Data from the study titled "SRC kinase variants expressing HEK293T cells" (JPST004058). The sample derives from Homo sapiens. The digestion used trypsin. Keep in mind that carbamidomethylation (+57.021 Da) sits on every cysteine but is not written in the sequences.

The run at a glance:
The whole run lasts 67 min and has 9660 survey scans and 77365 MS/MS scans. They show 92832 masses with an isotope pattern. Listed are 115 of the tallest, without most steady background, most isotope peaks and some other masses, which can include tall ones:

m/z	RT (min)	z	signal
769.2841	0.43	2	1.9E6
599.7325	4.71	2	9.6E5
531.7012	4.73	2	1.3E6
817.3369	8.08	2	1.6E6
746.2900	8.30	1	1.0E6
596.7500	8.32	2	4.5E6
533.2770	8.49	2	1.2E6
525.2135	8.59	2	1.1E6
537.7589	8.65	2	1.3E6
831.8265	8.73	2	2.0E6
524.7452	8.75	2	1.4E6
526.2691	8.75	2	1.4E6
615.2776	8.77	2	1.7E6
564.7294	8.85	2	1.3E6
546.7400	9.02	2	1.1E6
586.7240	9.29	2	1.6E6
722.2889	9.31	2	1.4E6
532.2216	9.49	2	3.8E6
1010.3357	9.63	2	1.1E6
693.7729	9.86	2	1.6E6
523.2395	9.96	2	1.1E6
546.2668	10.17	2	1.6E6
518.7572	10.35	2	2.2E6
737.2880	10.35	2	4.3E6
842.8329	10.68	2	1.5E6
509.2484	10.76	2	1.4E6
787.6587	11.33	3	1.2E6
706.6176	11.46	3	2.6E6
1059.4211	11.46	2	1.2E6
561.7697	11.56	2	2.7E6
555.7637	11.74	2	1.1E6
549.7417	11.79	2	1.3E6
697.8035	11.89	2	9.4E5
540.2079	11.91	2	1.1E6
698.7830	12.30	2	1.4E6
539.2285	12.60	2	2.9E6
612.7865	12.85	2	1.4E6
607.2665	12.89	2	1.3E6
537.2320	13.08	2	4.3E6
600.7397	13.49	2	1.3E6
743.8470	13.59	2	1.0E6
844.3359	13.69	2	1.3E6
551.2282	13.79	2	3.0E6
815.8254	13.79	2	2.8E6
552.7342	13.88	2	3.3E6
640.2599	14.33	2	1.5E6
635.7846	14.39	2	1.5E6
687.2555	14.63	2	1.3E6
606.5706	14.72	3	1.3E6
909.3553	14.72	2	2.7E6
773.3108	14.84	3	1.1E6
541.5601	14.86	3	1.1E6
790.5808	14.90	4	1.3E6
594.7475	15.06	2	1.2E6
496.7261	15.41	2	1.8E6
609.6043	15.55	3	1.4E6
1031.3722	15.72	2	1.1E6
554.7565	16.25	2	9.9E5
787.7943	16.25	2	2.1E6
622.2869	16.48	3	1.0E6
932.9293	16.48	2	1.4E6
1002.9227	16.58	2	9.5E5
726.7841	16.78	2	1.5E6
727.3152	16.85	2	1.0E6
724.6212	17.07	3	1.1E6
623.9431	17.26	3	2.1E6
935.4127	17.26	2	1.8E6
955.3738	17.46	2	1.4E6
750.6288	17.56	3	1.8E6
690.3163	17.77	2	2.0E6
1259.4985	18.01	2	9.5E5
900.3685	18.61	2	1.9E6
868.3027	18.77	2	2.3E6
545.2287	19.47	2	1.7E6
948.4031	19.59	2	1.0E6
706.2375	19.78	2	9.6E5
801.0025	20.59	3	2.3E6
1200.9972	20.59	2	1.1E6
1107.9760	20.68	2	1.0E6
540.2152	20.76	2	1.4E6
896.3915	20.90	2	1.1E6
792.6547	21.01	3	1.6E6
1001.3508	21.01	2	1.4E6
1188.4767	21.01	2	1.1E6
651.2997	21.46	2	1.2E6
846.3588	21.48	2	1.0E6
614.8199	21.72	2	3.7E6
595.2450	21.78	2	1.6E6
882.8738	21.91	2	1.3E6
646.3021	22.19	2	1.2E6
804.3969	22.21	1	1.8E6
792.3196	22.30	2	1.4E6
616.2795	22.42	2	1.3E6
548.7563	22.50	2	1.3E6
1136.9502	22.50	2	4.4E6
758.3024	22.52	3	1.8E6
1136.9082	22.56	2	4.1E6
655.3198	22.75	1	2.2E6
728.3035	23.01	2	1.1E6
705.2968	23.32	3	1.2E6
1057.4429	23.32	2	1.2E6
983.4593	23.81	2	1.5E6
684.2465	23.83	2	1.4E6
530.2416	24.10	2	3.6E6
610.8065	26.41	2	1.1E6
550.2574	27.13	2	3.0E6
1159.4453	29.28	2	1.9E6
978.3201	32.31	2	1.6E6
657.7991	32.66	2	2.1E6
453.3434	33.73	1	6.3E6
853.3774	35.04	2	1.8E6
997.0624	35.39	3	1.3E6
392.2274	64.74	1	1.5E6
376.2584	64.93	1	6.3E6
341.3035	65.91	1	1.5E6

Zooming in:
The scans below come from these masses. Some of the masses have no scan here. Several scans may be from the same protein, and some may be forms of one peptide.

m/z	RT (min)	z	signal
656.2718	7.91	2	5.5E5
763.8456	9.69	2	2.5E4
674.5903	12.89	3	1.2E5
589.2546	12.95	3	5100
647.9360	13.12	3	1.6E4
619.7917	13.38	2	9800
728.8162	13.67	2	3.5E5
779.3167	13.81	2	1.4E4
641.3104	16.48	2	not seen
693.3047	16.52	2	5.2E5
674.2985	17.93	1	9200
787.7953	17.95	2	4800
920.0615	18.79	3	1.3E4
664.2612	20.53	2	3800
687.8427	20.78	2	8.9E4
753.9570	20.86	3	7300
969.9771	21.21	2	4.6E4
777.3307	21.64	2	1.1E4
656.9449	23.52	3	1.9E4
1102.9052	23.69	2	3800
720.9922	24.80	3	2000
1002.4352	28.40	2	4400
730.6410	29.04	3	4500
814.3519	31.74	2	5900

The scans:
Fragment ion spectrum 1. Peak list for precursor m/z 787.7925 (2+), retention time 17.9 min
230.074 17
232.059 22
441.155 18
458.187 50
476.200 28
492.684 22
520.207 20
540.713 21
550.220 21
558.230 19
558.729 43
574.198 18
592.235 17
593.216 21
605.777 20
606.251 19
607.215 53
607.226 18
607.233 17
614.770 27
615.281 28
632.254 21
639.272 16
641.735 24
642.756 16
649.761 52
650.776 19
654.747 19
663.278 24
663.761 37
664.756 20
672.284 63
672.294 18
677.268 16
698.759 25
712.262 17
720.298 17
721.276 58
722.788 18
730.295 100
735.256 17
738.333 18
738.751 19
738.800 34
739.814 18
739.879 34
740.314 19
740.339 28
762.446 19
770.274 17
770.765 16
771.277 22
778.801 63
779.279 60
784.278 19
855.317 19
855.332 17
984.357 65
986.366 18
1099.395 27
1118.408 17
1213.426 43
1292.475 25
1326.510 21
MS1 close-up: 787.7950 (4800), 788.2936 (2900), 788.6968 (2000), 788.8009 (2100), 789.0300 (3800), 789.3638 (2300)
Peak assignments: 476.20: y(4), 784.28: b(6), 855.32: b(7) +A, 984.36: b(8) +E, 492.68: b(8)²⁺, 1099.40: b(9) +D, 1213.43: b(10) +N, 607.22: b(10)²⁺, 1326.51: b(11) +L, 663.76: b(11)²⁺, 721.28: b(12)²⁺ +D, 458.19: y(4)-H2O, 574.20: y(5)-NH3, 1118.41: y(10)-H3PO4, 558.23: b(10)-H3PO4²⁺, 614.77: b(11)-H3PO4²⁺, 654.75: b(11)-H2O²⁺, 672.28: b(12)-H3PO4²⁺, 712.26: b(12)-H2O²⁺, 738.80: prec-H3PO4²⁺, 779.28: prec-NH3²⁺
Best hit: KETES(+79.97)EAEDNLDD
Chance of being right: 80%
Also possible: KET(+79.97)ESEAEDNLDD - 15%
Protein: Serine/arginine repetitive matrix protein 1 (SRRM1, Q8IYB3)

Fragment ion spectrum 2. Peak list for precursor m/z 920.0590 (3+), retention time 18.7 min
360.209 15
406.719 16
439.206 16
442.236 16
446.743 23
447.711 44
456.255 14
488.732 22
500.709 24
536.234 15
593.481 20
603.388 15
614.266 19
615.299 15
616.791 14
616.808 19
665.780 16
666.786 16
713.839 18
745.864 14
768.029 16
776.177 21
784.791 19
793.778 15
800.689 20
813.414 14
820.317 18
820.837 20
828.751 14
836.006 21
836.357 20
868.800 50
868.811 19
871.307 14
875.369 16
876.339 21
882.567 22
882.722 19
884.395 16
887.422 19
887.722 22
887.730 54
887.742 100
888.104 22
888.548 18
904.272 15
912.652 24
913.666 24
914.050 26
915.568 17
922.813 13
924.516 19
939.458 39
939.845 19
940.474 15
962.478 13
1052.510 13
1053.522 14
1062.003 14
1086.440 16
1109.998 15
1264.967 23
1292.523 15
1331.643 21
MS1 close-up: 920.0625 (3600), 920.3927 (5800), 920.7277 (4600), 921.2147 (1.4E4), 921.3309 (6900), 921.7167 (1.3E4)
Peak assignments: 447.71: y(7)²⁺, 665.78: y(11)²⁺, 784.79: y(13)²⁺ +GT(+79.97), 1086.44: y(20)²⁺, 939.46: b(9), 1110.00: b(21)²⁺, 1292.52: b(24)²⁺ +TPS(+79.97), 442.24: y(4)-H3PO4, 439.21: y(7)-NH3²⁺, 616.79: y(11)-H3PO4²⁺, 615.30: b(13)-H2O²⁺, 914.05: prec-H2O³⁺
Best hit: TEEARPSPAPGPGT(+79.97)PTGT(+79.97)PTRTPS(+79.97)R
Chance of being right: 30%
Also possible: TEEARPSPAPGPGT(+79.97)PTGT(+79.97)PTRT(+79.97)PSR - 25%
Protein: TBC1 domain family member 10B (TBC1D10B, Q4KMP7), if the peptide is right

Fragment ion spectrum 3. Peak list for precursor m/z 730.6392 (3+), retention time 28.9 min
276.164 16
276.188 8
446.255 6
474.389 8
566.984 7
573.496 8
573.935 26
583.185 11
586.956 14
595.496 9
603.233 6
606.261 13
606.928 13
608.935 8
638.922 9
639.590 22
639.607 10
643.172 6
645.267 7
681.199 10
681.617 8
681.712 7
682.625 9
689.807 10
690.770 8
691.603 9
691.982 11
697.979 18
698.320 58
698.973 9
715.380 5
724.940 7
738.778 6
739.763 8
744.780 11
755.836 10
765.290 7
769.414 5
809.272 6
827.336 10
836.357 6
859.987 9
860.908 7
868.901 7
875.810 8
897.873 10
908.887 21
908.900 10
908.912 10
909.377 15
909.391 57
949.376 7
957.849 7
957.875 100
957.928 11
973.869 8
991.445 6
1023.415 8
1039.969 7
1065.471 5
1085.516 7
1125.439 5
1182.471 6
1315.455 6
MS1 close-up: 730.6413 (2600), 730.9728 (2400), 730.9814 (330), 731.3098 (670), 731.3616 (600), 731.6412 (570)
Peak assignments: 1125.44: y(9), 739.76: y(12)²⁺ +GS(+79.97)E, 957.88: y(16)²⁺, 638.92: y(16)³⁺, 681.62: y(17)³⁺ +K, 769.41: b(7), 1065.47: b(9) +S(+79.97)E, 738.78: b(12)²⁺ +DS(+79.97)E, 690.77: y(12)-H3PO4²⁺, 908.89: y(16)-H3PO4²⁺, 949.38: y(16)-NH3²⁺, 697.98: prec-H3PO4³⁺
Best hit: FKPPLEGS(+79.97)EDS(+79.97)ETEHTVK
Chance of being right: 25%
Also possible: FKPPLEGS(+79.97)EDSET(+79.97)EHTVK - 25%; FKPPLEGS(+79.97)EDSETEHT(+79.97)VK - 15%; FKPPLEGSEDS(+79.97)ET(+79.97)EHTVK - 10%
Protein: DNA excision repair protein ERCC-6-like 2 (ERCC6L2, Q5T890), if the peptide is right

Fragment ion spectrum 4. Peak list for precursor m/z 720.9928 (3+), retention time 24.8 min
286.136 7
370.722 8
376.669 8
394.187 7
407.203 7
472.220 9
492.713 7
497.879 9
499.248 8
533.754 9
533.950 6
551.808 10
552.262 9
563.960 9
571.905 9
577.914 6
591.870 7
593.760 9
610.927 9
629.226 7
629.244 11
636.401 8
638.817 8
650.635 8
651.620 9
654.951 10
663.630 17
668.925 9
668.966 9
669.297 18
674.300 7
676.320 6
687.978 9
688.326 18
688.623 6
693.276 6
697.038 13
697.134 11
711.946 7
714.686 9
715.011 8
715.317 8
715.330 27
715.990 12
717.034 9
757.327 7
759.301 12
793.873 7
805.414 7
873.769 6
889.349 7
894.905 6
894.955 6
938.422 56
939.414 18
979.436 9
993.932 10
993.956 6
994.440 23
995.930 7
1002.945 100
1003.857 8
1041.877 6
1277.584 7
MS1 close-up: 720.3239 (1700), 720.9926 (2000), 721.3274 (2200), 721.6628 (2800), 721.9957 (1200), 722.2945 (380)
Peak assignments: 629.24: y(5), 492.71: y(8)²⁺ +VQQ, 793.87: y(14)²⁺, 894.91: y(16)²⁺ +SD, 938.42: y(17)²⁺ +S, 1002.95: y(18)²⁺ +E, 668.97: y(18)³⁺, 286.14: b(3) +GVE, 674.30: b(7), 979.44: b(10) +HPA, 638.82: b(13)²⁺ +PTV, 394.19: y(7)-H3PO4²⁺, 993.93: y(18)-H2O²⁺, 994.44: y(18)-NH3²⁺, 688.33: prec-H3PO4³⁺, 715.32: prec-NH3³⁺, 669.30: y(18)³⁺+i
Best hit: GVESSDVHPAPTVQQMSS(+79.97)PK
Chance of being right: 40%
Also possible: GVESSDVHPAPTVQQMS(+79.97)SPK - 10%
Protein: RNA-binding protein 20 (RBM20, Q5T481), if the peptide is right

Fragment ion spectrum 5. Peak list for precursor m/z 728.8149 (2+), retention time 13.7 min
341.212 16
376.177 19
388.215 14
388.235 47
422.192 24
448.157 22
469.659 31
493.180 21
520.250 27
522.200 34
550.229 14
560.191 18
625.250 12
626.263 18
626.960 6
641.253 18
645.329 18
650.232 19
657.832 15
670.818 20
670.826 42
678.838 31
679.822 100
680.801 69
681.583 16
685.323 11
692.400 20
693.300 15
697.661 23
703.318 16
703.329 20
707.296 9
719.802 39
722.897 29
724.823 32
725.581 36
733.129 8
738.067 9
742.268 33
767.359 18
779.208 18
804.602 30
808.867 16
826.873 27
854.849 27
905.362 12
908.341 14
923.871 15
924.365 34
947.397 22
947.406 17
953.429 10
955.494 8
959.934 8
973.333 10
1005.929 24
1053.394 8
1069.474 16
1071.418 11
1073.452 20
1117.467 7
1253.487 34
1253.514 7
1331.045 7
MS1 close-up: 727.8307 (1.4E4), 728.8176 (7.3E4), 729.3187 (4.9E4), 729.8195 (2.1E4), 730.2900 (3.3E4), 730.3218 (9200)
Peak assignments: 388.22: y(4), 703.33: y(7) +EGE, 947.40: y(9) +DE, 625.25: b(5), 1253.49: b(11), 685.32: y(7)-H2O, 1117.47: y(11)-H3PO4, 679.82: prec-H3PO4²⁺, 719.80: prec-H2O²⁺
Best hit: KLTS(+79.97)DEEGEPSGK
Chance of being right: 75%
Also possible: KLT(+79.97)SDEEGEPSGK - 20%
Protein: RNA polymerase-associated protein LEO1 (LEO1, Q8WVC0)

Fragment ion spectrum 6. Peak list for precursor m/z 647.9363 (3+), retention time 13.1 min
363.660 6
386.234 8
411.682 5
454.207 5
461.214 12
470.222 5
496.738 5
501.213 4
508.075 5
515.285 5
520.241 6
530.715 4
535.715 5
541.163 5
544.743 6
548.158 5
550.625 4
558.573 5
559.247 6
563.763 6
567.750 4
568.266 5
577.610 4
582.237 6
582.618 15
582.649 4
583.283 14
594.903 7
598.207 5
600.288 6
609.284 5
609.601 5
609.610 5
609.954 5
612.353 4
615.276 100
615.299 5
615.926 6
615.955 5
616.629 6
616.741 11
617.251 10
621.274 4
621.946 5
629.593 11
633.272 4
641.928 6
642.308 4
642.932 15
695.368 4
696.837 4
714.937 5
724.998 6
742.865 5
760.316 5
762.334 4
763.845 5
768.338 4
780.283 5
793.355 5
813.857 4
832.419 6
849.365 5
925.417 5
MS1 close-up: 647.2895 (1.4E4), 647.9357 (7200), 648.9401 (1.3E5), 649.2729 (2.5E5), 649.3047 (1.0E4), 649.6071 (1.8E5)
Peak assignments: 386.23: y(4), 515.29: y(5) +E, 760.32: y(14)²⁺, 582.24: b(10)²⁺, 411.68: b(7)-H3PO4²⁺, 461.21: b(8)-H3PO4²⁺, 616.74: b(11)-H3PO4²⁺, 849.37: b(16)-H3PO4²⁺, 615.28: prec-H3PO4³⁺, 641.93: prec-H2O³⁺
Best hit: RVS(+79.97)SSRS(+79.97)VSGS(+79.97)PEPAAK
Chance of being right: 10%
Also possible: RVS(+79.97)SS(+79.97)RSVSGS(+79.97)PEPAAK - 10%; RVS(+79.97)SSRSVS(+79.97)GS(+79.97)PEPAAK - 10%; RVS(+79.97)S(+79.97)SRSVSGS(+79.97)PEPAAK - 10%
Protein: Serine/arginine repetitive matrix protein 1 (SRRM1, Q8IYB3), if the peptide is right

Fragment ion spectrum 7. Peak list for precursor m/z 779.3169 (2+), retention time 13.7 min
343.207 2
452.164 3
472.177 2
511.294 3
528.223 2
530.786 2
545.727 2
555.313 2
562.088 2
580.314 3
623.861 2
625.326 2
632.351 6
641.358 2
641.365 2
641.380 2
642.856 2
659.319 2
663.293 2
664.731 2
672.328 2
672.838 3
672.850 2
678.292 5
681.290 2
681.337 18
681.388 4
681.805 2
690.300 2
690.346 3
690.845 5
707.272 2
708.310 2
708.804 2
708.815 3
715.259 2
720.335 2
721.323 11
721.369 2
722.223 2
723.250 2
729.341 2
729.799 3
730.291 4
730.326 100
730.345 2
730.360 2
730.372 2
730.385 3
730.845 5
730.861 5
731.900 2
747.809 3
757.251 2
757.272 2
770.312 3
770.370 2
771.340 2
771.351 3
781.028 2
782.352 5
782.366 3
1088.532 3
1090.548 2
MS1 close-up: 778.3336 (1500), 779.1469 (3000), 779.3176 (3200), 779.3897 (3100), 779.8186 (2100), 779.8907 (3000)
Peak assignments: 472.18: y(4), 782.35: y(7) +PGR, 511.29: b(5)-H3PO4, 678.29: b(6)-H3PO4, 730.33: prec-H3PO4²⁺, 770.31: prec-H2O²⁺, 343.21: int. RVS
Best hit: S(+79.97)RVSVS(+79.97)PGRTS(+79.97)GK
Chance of being right: 15%
Also possible: SRVS(+79.97)VS(+79.97)PGRTS(+79.97)GK - 10%; S(+79.97)RVSVS(+79.97)PGRT(+79.97)SGK - 5%; SRVS(+79.97)VS(+79.97)PGRT(+79.97)SGK - 5%
Protein: Serine/arginine repetitive matrix protein 1 (SRRM1, Q8IYB3), if the peptide is right

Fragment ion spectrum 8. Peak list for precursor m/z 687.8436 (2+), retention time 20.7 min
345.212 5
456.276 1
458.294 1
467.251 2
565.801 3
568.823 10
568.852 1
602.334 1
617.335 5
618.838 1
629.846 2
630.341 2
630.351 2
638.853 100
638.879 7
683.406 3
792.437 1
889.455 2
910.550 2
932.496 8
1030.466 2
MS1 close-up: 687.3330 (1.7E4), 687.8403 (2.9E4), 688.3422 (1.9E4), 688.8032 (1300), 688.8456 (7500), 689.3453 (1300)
Peak assignments: 345.21: y(3) +PTK, 458.29: y(4) +I, 683.41: y(6) +PQ, 910.55: y(8) +AR, 568.82: y(10)²⁺ +PE, 1030.47: b(9), 932.50: b(9)-H3PO4, 565.80: b(11)-H3PO4²⁺, 638.85: prec-H3PO4²⁺
Best hit: AS(+79.97)PEARPQIPTK
Chance of being right: 99%
Protein: MICAL-like protein 1 (MICALL1, Q8N3F8)

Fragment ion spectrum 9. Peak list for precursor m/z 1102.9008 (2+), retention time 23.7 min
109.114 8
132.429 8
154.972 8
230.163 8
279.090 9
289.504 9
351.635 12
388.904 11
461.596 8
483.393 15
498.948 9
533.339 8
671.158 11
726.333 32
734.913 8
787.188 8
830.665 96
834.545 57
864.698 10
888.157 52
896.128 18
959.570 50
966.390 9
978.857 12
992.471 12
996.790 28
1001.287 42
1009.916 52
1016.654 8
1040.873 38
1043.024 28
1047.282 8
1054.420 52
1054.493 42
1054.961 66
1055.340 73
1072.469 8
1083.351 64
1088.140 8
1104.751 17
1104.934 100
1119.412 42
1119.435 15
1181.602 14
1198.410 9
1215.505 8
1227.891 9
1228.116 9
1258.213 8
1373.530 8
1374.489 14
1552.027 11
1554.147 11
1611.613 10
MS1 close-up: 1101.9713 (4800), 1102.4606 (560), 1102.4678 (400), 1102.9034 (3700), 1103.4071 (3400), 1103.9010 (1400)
Peak assignments: none
Best hit: no reliable match

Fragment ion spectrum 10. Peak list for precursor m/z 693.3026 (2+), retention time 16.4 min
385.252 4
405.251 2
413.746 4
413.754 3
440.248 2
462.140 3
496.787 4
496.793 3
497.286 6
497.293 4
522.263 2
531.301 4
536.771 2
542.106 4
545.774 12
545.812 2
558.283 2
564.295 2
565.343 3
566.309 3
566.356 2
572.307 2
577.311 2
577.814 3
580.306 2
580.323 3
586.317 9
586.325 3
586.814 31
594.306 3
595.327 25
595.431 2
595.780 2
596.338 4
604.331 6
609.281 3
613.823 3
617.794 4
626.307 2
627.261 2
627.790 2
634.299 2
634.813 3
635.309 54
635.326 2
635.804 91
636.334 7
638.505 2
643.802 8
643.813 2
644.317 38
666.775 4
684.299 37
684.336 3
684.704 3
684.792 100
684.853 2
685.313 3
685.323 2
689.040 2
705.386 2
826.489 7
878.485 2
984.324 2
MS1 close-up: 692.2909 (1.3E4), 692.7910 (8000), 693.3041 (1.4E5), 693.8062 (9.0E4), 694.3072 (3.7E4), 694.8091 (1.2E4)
Peak assignments: 385.25: y(3) +PIR, 826.49: y(7), 413.75: y(7)²⁺, 545.77: y(9)²⁺ +PS(+79.97), 496.79: y(9)-H3PO4²⁺, 536.77: y(9)-H2O²⁺, 462.14: b(4)-H3PO4, 542.11: b(4)-H2O, 984.32: b(8)-NH3, 644.32: prec-H3PO4²⁺, 684.30: prec-H2O²⁺, 684.79: prec-NH3²⁺, 497.29: y(9)-H3PO4²⁺+i
Best hit: QS(+79.97)PS(+79.97)PSTRPIR
Chance of being right: 90%
Protein: Serine/arginine repetitive matrix protein 1 (SRRM1, Q8IYB3)

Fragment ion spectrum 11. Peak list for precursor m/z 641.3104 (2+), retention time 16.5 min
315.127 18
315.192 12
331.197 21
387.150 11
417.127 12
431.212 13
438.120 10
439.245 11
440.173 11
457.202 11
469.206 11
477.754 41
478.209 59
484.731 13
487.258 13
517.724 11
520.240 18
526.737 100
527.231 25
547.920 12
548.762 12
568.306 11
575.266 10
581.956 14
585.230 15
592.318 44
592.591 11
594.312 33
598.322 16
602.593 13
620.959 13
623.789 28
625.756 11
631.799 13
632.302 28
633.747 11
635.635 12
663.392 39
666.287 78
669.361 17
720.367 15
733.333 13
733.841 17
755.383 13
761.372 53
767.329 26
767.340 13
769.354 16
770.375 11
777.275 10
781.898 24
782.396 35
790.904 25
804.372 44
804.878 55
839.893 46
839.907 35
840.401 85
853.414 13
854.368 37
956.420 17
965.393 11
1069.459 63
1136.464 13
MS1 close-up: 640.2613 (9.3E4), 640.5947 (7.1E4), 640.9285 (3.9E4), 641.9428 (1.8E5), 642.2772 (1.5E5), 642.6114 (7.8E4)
Peak assignments: 331.20: y(3) +PSK, 666.29: y(6) +PGT(+79.97), 767.33: y(7) +T, 854.37: y(8) +S, 1069.46: y(10) +SQ, 568.31: y(6)-H3PO4, 669.36: y(7)-H3PO4, 965.39: y(9)-NH3, 598.32: b(6)-H2O, 592.32: prec-H3PO4²⁺, 632.30: prec-H2O²⁺
Best hit: VLSQSTPGT(+79.97)PSK
Chance of being right: 85%
Protein: Protein lin-54 homolog (LIN54, Q6MZP7)

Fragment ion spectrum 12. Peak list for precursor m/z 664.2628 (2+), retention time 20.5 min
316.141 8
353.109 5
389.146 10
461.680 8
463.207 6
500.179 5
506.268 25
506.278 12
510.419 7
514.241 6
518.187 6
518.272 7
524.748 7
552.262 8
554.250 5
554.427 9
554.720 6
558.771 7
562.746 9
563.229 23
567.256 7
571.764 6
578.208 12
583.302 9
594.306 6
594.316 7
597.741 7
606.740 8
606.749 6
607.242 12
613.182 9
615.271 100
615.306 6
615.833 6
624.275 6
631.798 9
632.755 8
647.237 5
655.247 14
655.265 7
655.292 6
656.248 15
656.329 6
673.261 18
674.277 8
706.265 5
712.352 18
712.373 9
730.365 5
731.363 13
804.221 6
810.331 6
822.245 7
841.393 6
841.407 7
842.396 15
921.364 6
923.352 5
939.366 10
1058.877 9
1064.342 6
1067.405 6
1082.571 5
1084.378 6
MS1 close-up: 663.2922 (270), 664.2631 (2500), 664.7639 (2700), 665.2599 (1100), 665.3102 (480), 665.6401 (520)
Peak assignments: 506.27: y(4), 673.26: y(5) +S(+79.97), 810.33: y(6) +H, 939.37: y(7) +E, 563.23: y(8)²⁺ +W, 606.75: y(9)²⁺ +S, 389.15: b(3) +DSW, 518.19: b(4) +E, 655.25: b(5) +H, 822.25: b(6) +S(+79.97), 655.27: y(5)-H2O, 656.25: y(5)-NH3, 712.35: y(6)-H3PO4, 841.39: y(7)-H3PO4, 921.36: y(7)-H2O, 461.68: y(7)-NH3²⁺, 514.24: y(8)-H3PO4²⁺, 554.72: y(8)-NH3²⁺, 597.74: y(9)-H2O²⁺, 500.18: b(4)-H2O, 1064.34: b(8)-H2O, 615.27: prec-H3PO4²⁺
Best hit: DSWEHS(+79.97)PYAR
Chance of being right: 99%
Protein: RNA-binding protein 20 (RBM20, Q5T481)

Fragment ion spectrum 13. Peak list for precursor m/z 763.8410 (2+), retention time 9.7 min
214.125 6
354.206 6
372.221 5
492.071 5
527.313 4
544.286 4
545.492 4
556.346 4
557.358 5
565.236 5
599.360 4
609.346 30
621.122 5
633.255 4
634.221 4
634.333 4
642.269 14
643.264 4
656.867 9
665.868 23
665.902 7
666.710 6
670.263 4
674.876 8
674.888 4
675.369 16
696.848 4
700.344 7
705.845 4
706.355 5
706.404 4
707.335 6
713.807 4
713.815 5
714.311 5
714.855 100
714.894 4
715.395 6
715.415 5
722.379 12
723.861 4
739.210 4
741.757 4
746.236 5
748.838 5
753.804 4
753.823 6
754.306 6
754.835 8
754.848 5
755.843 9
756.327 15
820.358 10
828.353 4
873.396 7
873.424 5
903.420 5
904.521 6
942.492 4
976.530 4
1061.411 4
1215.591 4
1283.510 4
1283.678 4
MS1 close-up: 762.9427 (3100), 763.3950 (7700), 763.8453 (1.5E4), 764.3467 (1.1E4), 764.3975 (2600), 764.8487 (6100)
Peak assignments: 372.22: y(3) +QPK, 820.36: y(7), 565.24: y(9)²⁺ +KT(+79.97), 707.34: b(6), 1283.51: b(11), 642.27: b(11)²⁺, 722.38: y(7)-H3PO4, 1215.59: y(11)-H3PO4, 609.35: b(6)-H3PO4, 706.40: b(7)-H3PO4, 873.40: b(8)-H3PO4, 633.26: b(11)-H2O²⁺, 714.86: prec-H3PO4²⁺, 754.84: prec-H2O²⁺
Best hit: GRPSKT(+79.97)PS(+79.97)PSQPK
Chance of being right: 75%
Also possible: GRPSKT(+79.97)PSPS(+79.97)QPK - 15%; GRPS(+79.97)KTPS(+79.97)PSQPK - 5%
Protein: Sister chromatid cohesion protein PDS5 homolog B (PDS5B, Q9NTI5)

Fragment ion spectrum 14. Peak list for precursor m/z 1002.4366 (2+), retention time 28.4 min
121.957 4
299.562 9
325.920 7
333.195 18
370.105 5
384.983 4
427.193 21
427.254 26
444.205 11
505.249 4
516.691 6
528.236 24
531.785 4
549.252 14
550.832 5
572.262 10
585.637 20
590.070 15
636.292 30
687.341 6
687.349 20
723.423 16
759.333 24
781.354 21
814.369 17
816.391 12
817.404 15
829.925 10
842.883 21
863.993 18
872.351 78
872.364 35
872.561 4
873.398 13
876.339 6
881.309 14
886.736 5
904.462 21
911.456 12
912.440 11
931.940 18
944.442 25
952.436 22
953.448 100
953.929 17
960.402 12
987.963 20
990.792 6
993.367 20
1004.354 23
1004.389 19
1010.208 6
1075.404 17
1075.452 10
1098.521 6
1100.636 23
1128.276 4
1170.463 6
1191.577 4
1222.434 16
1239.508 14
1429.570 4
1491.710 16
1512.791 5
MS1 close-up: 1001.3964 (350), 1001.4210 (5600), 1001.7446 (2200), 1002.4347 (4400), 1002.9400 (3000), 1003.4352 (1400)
Peak assignments: 549.25: y(5), 636.29: y(6) +S, 1075.40: y(10), 872.35: y(16)²⁺, 687.35: b(6), 816.39: b(7) +E, 444.21: y(4)-H2O, 1170.46: y(11)-H2O, 911.46: b(8)-H2O, 912.44: b(8)-NH3, 953.45: prec-H3PO4²⁺, 427.19: int. PNSQ
Best hit: FLPNSQELGNTS(+79.97)SSEGEK
Chance of being right: 50%
Also possible: FLPNSQELGNT(+79.97)SSSEGEK - 30%; FLPNSQELGNTSS(+79.97)SEGEK - 10%
Protein: Transmembrane protein 131 (TMEM131, Q92545)

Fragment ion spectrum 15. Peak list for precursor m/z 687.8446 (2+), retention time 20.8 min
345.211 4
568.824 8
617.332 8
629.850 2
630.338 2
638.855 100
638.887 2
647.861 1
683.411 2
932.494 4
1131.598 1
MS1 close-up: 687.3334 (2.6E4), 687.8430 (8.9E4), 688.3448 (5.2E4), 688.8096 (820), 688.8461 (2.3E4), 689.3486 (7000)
Same precursor as scan 8 and at about the same time. Recurring here: scan 8's y(3), y(6) and y(10)²⁺.
Peak assignments: 345.21: y(3) +PTK, 683.41: y(6) +PQI, 568.82: y(10)²⁺, 932.49: b(9)-H3PO4, 638.86: prec-H3PO4²⁺
Best hit: AS(+79.97)PEARPQIPTK
Chance of being right: 80%
Protein: MICAL-like protein 1 (MICALL1, Q8N3F8), if the peptide is right

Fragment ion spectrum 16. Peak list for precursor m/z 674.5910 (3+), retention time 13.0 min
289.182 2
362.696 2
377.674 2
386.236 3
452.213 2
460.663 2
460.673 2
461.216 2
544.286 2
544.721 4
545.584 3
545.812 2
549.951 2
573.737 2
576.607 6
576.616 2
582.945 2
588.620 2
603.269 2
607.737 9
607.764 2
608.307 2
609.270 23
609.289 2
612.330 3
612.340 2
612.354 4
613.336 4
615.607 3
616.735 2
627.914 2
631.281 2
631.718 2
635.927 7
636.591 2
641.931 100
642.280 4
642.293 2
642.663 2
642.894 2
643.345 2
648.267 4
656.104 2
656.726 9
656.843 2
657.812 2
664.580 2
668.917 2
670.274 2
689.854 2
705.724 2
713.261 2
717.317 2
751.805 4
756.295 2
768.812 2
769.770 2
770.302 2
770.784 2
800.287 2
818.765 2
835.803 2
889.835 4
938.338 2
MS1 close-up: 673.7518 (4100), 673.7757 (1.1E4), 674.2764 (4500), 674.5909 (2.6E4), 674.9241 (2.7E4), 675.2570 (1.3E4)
Peak assignments: 289.18: y(3) +AAK, 386.24: y(4) +P, 612.34: y(6) +PE, 713.26: y(12)²⁺, 800.29: y(14)²⁺ +SS, 460.67: b(7)²⁺, 705.72: b(11)²⁺, 818.77: b(13)²⁺ +PE, 938.34: b(16)²⁺ +PAA, 461.22: b(8)-H3PO4²⁺, 544.72: b(9)-H3PO4²⁺, 656.73: b(11)-H3PO4²⁺, 769.77: b(13)-H3PO4²⁺, 641.93: prec-H3PO4³⁺, 668.92: prec-NH3³⁺
Best hit: RVS(+79.97)SSRS(+79.97)VS(+79.97)GS(+79.97)PEPAAK
Chance of being right: 25%
Also possible: RVS(+79.97)SS(+79.97)RSVS(+79.97)GS(+79.97)PEPAAK - 15%; RVSSS(+79.97)RS(+79.97)VS(+79.97)GS(+79.97)PEPAAK - 15%; RVS(+79.97)S(+79.97)SRSVS(+79.97)GS(+79.97)PEPAAK - 15%
Protein: Serine/arginine repetitive matrix protein 1 (SRRM1, Q8IYB3), if the peptide is right

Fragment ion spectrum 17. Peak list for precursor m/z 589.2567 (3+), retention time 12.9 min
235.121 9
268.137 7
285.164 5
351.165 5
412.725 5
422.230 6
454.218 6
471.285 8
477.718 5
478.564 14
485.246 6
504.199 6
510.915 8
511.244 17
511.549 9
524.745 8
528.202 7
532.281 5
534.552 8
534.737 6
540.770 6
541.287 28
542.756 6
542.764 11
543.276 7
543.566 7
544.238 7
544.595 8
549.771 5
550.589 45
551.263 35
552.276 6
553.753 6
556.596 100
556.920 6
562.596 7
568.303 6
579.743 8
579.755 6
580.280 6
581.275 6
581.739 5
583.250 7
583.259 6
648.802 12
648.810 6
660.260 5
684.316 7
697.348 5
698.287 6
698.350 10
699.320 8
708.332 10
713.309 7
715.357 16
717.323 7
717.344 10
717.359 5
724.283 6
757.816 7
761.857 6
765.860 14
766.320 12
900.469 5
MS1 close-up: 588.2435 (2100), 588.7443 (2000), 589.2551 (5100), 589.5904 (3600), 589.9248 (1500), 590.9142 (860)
Peak assignments: 471.29: y(5), 715.36: y(7) +ED, 422.23: y(8)²⁺ +K, 900.47: y(9) +G, 766.32: y(14)²⁺, 543.57: y(15)³⁺ +P, 235.12: b(2) +HP, 568.30: y(6)-H2O, 697.35: y(7)-H2O, 485.25: y(10)-H3PO4²⁺, 542.76: y(11)-H3PO4²⁺, 648.81: y(13)-H3PO4²⁺, 717.34: y(14)-H3PO4²⁺, 757.82: y(14)-NH3²⁺, 765.86: y(15)-H3PO4²⁺, 724.28: b(13)-H2O²⁺, 556.60: prec-H3PO4³⁺, 583.25: prec-H2O³⁺
Best hit: HPHPDDS(+79.97)GKEDGLGPK
Chance of being right: 99%
Protein: RNA-binding protein 20 (RBM20, Q5T481)

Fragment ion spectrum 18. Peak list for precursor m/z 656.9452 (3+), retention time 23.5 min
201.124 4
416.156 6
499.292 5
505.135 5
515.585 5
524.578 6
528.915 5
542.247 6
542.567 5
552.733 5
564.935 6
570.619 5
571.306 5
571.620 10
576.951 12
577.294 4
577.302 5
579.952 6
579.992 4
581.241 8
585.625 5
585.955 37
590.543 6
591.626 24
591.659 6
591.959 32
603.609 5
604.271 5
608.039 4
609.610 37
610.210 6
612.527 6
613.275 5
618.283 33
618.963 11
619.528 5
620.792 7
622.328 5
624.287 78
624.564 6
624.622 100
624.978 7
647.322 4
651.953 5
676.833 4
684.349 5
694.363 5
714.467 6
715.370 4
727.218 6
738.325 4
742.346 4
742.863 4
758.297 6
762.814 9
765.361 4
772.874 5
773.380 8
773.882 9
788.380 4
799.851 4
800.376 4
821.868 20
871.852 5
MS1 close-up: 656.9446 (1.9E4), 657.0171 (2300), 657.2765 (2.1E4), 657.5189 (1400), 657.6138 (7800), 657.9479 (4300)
Peak assignments: 762.81: y(12)²⁺, 542.57: y(13)³⁺ +T, 821.87: y(14)-H3PO4²⁺, 201.12: a(2), 624.29: prec-H3PO4³⁺, 624.62: prec-H3PO4³⁺+i
Best hit: DLDTSDRKEDVLS(+79.97)TS(+79.97)K
Chance of being right: 20%
Also possible: DLDTSDRKEDVLS(+79.97)T(+79.97)SK - 10%; DLDTS(+79.97)DRKEDVLS(+79.97)TSK - 10%; DLDTSDRKEDVLST(+79.97)S(+79.97)K - 5%
Protein: RecQ-like DNA helicase BLM (BLM, P54132), if the peptide is right

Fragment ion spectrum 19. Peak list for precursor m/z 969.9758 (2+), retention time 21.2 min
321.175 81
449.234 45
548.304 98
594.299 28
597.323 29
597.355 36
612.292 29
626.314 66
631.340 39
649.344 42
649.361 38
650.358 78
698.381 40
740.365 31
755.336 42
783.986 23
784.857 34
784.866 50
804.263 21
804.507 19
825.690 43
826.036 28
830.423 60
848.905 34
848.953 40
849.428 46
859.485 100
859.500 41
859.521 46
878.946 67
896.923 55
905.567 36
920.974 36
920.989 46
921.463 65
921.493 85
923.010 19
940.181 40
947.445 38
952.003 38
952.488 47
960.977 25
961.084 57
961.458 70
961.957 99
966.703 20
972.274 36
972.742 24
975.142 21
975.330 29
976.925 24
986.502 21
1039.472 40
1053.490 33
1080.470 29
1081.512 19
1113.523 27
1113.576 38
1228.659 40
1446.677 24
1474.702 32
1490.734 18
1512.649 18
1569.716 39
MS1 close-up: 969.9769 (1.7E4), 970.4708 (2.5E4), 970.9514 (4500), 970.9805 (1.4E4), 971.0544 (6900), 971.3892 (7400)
Peak assignments: 321.18: y(3) +SSK, 449.23: y(4) +Q, 548.30: y(5) +V, 649.34: y(6) +T, 859.49: y(8) +PI, 1113.52: y(10) +SS(+79.97), 784.87: y(14)²⁺, 848.91: y(15)²⁺ +K, 597.32: b(5), 698.38: b(6) +T, 1080.47: b(9) +QSS(+79.97), 1490.73: b(13), 896.92: b(16)²⁺ +QSS, 631.34: y(6)-H2O, 612.29: y(11)-H2O²⁺, 920.99: prec-H3PO4²⁺, 960.98: prec-H2O²⁺, 961.46: prec-NH3²⁺, 921.49: prec-H3PO4²⁺+i, 961.96: prec-NH3²⁺+i
Best hit: LEKPETQSS(+79.97)PITVQSSK
Chance of being right: 55%
Also possible: LEKPETQS(+79.97)SPITVQSSK - 40%
Protein: Integrator complex subunit 12 (INTS12, Q96CB8)

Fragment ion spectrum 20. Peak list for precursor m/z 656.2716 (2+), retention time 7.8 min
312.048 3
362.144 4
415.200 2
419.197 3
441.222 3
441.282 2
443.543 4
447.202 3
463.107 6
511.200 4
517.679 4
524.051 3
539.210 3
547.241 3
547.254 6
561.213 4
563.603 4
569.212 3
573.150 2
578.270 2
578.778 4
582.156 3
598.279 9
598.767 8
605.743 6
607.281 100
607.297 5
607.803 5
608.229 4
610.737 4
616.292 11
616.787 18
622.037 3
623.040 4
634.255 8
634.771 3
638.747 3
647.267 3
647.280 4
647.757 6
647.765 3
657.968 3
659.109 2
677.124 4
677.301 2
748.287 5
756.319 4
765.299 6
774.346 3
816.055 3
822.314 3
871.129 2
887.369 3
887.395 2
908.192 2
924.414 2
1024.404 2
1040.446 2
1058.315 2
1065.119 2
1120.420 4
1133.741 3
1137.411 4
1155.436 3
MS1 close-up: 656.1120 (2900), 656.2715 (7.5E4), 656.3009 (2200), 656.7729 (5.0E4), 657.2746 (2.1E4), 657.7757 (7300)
Peak assignments: 419.20: y(3) +EDR, 547.24: y(5) +GA, 887.40: y(8) +NPE, 605.74: y(10)²⁺ +RS(+79.97), 765.30: b(6), 822.31: b(7) +G, 1137.41: b(10) +AED, 569.21: b(10)²⁺, 756.32: y(7)-NH3, 441.22: b(4)-H3PO4, 924.41: b(9)-H3PO4, 607.28: prec-H3PO4²⁺, 647.27: prec-H2O²⁺, 647.76: prec-NH3²⁺, 647.77: prec-H2O²⁺+i
Best hit: TRS(+79.97)NPEGAEDR
Chance of being right: 85%
Also possible: T(+79.97)RSNPEGAEDR - 15%
Protein: BRISC and BRCA1-A complex member 1 (BABAM1, Q9NWV8)

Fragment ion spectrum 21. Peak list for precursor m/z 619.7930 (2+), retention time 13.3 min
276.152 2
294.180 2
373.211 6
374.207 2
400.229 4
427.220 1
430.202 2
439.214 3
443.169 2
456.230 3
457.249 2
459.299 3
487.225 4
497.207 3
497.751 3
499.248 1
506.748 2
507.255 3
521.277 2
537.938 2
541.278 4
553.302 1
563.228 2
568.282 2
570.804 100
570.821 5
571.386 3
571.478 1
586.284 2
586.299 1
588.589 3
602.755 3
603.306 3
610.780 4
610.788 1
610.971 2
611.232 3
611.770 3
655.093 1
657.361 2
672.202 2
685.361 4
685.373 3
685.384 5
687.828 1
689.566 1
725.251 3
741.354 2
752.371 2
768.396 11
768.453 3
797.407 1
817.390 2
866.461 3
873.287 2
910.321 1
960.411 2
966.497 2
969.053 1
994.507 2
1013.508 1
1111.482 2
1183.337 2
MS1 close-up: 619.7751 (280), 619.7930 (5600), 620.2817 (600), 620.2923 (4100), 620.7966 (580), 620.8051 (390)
Peak assignments: 276.15: y(2) +EK, 373.21: y(3) +P, 752.37: y(6) +VVT(+79.97), 487.23: b(4), 586.30: b(5) +V, 685.36: b(6) +V, 568.28: b(5)-H2O, 768.40: b(7)-H3PO4, 994.51: b(9)-H3PO4, 497.75: b(9)-H3PO4²⁺, 570.80: prec-H3PO4²⁺, 610.79: prec-H2O²⁺
Best hit: SRNEVVT(+79.97)PEK
Chance of being right: 99%
Protein: BRCA1-associated RING domain protein 1 (BARD1, Q99728)

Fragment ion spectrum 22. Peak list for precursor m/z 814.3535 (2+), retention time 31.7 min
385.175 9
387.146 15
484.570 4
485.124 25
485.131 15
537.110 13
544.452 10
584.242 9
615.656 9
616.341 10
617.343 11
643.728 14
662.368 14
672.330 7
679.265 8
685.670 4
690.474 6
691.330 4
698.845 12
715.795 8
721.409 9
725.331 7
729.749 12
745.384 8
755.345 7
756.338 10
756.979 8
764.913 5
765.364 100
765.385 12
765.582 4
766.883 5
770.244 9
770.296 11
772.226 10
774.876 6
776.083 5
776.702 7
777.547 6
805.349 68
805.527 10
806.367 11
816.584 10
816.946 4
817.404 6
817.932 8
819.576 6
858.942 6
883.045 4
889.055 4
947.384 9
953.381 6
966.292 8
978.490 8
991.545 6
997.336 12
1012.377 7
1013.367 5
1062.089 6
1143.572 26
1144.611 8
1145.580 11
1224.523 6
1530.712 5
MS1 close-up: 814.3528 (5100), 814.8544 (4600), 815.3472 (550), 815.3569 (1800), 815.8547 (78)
Peak assignments: none
Best hit: no reliable match

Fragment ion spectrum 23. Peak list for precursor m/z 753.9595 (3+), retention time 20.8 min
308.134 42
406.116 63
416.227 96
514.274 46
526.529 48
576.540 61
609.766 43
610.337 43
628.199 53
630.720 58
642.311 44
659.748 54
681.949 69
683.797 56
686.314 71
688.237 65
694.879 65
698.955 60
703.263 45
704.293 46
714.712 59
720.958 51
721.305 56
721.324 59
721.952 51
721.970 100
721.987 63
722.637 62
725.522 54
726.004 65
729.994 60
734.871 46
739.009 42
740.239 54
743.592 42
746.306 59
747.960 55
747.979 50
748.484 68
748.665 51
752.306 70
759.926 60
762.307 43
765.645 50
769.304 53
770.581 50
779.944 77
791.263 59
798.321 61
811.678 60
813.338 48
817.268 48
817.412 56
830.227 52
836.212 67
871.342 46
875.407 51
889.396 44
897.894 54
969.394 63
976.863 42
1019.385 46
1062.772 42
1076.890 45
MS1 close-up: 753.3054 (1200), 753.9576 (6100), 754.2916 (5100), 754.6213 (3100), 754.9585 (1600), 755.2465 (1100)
Peak assignments: 416.23: y(4), 610.34: y(6) +PP, 762.31: y(14)²⁺, 406.12: b(3) +SHT(+79.97), 659.75: y(12)-NH3²⁺, 703.26: y(13)-NH3²⁺, 969.39: y(18)-H3PO4²⁺, 308.13: b(3)-H3PO4, 721.31: prec-H3PO4³⁺, 747.96: prec-H2O³⁺
Best hit: SHT(+79.97)PSFTSCSSSHS(+79.97)PPGPSR
Chance of being right: 25%
Also possible: S(+79.97)HTPSFTSCSSSHS(+79.97)PPGPSR - 15%; SHTPSFTSCSSS(+79.97)HS(+79.97)PPGPSR - 10%; SHTPSFTSCSS(+79.97)SHS(+79.97)PPGPSR - 5%
Protein: RNA-binding protein 20 (RBM20, Q5T481), if the peptide is right

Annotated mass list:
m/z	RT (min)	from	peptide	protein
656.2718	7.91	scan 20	TRS(+79.97)NPEGAEDR (site uncertain)	BABAM1
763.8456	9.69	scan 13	GRPSKT(+79.97)PS(+79.97)PSQPK (site uncertain)	PDS5B
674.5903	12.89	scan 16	RVS(+79.97)SSRS(+79.97)VS(+79.97)GS(+79.97)PEPAAK (only a guess)	SRRM1, if the peptide is right
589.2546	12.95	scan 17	HPHPDDS(+79.97)GKEDGLGPK	RBM20
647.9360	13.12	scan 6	RVS(+79.97)SSRS(+79.97)VSGS(+79.97)PEPAAK (only a guess)	SRRM1, if the peptide is right
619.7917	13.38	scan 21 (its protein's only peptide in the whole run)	SRNEVVT(+79.97)PEK	BARD1 (rests on one peptide)
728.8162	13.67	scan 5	KLTS(+79.97)DEEGEPSGK (site uncertain)	LEO1
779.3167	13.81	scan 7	S(+79.97)RVSVS(+79.97)PGRTS(+79.97)GK (only a guess)	SRRM1, if the peptide is right
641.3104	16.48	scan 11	VLSQSTPGT(+79.97)PSK	LIN54
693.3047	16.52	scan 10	QS(+79.97)PS(+79.97)PSTRPIR	SRRM1
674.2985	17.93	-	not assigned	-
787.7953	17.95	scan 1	KETES(+79.97)EAEDNLDD (site uncertain)	SRRM1
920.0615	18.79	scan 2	TEEARPSPAPGPGT(+79.97)PTGT(+79.97)PTRTPS(+79.97)R (only a guess)	TBC1D10B, if the peptide is right
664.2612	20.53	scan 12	DSWEHS(+79.97)PYAR	RBM20
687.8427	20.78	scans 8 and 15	AS(+79.97)PEARPQIPTK	MICALL1
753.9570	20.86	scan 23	SHT(+79.97)PSFTSCSSSHS(+79.97)PPGPSR (only a guess)	RBM20, if the peptide is right
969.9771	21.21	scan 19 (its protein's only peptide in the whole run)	LEKPETQSS(+79.97)PITVQSSK (site uncertain)	INTS12 (rests on one peptide)
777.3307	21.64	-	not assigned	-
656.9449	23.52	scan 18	DLDTSDRKEDVLS(+79.97)TS(+79.97)K (only a guess)	BLM, if the peptide is right
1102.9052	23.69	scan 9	not assigned	-
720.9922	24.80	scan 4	GVESSDVHPAPTVQQMSS(+79.97)PK (only a guess)	RBM20, if the peptide is right
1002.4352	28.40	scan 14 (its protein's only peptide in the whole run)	FLPNSQELGNTS(+79.97)SSEGEK (site uncertain)	TMEM131 (rests on one peptide)
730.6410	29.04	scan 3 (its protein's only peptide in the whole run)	FKPPLEGS(+79.97)EDS(+79.97)ETEHTVK (only a guess)	ERCC6L2, if the peptide is right (rests on one peptide)
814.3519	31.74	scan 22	not assigned	-

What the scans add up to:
- Scans 1 and 10: 2 peptides of Serine/arginine repetitive matrix protein 1 (SRRM1, Q8IYB3). These scans cover residues 712-722 and 870-882 of its 904 residues. Scans 6, 7 and 16 may belong here too.
- Scans 12 and 17: 2 peptides of RNA-binding protein 20 (RBM20, Q5T481). These scans cover residues 674-683 and 795-810 of its 1227 residues. Scans 4 and 23 may belong here too.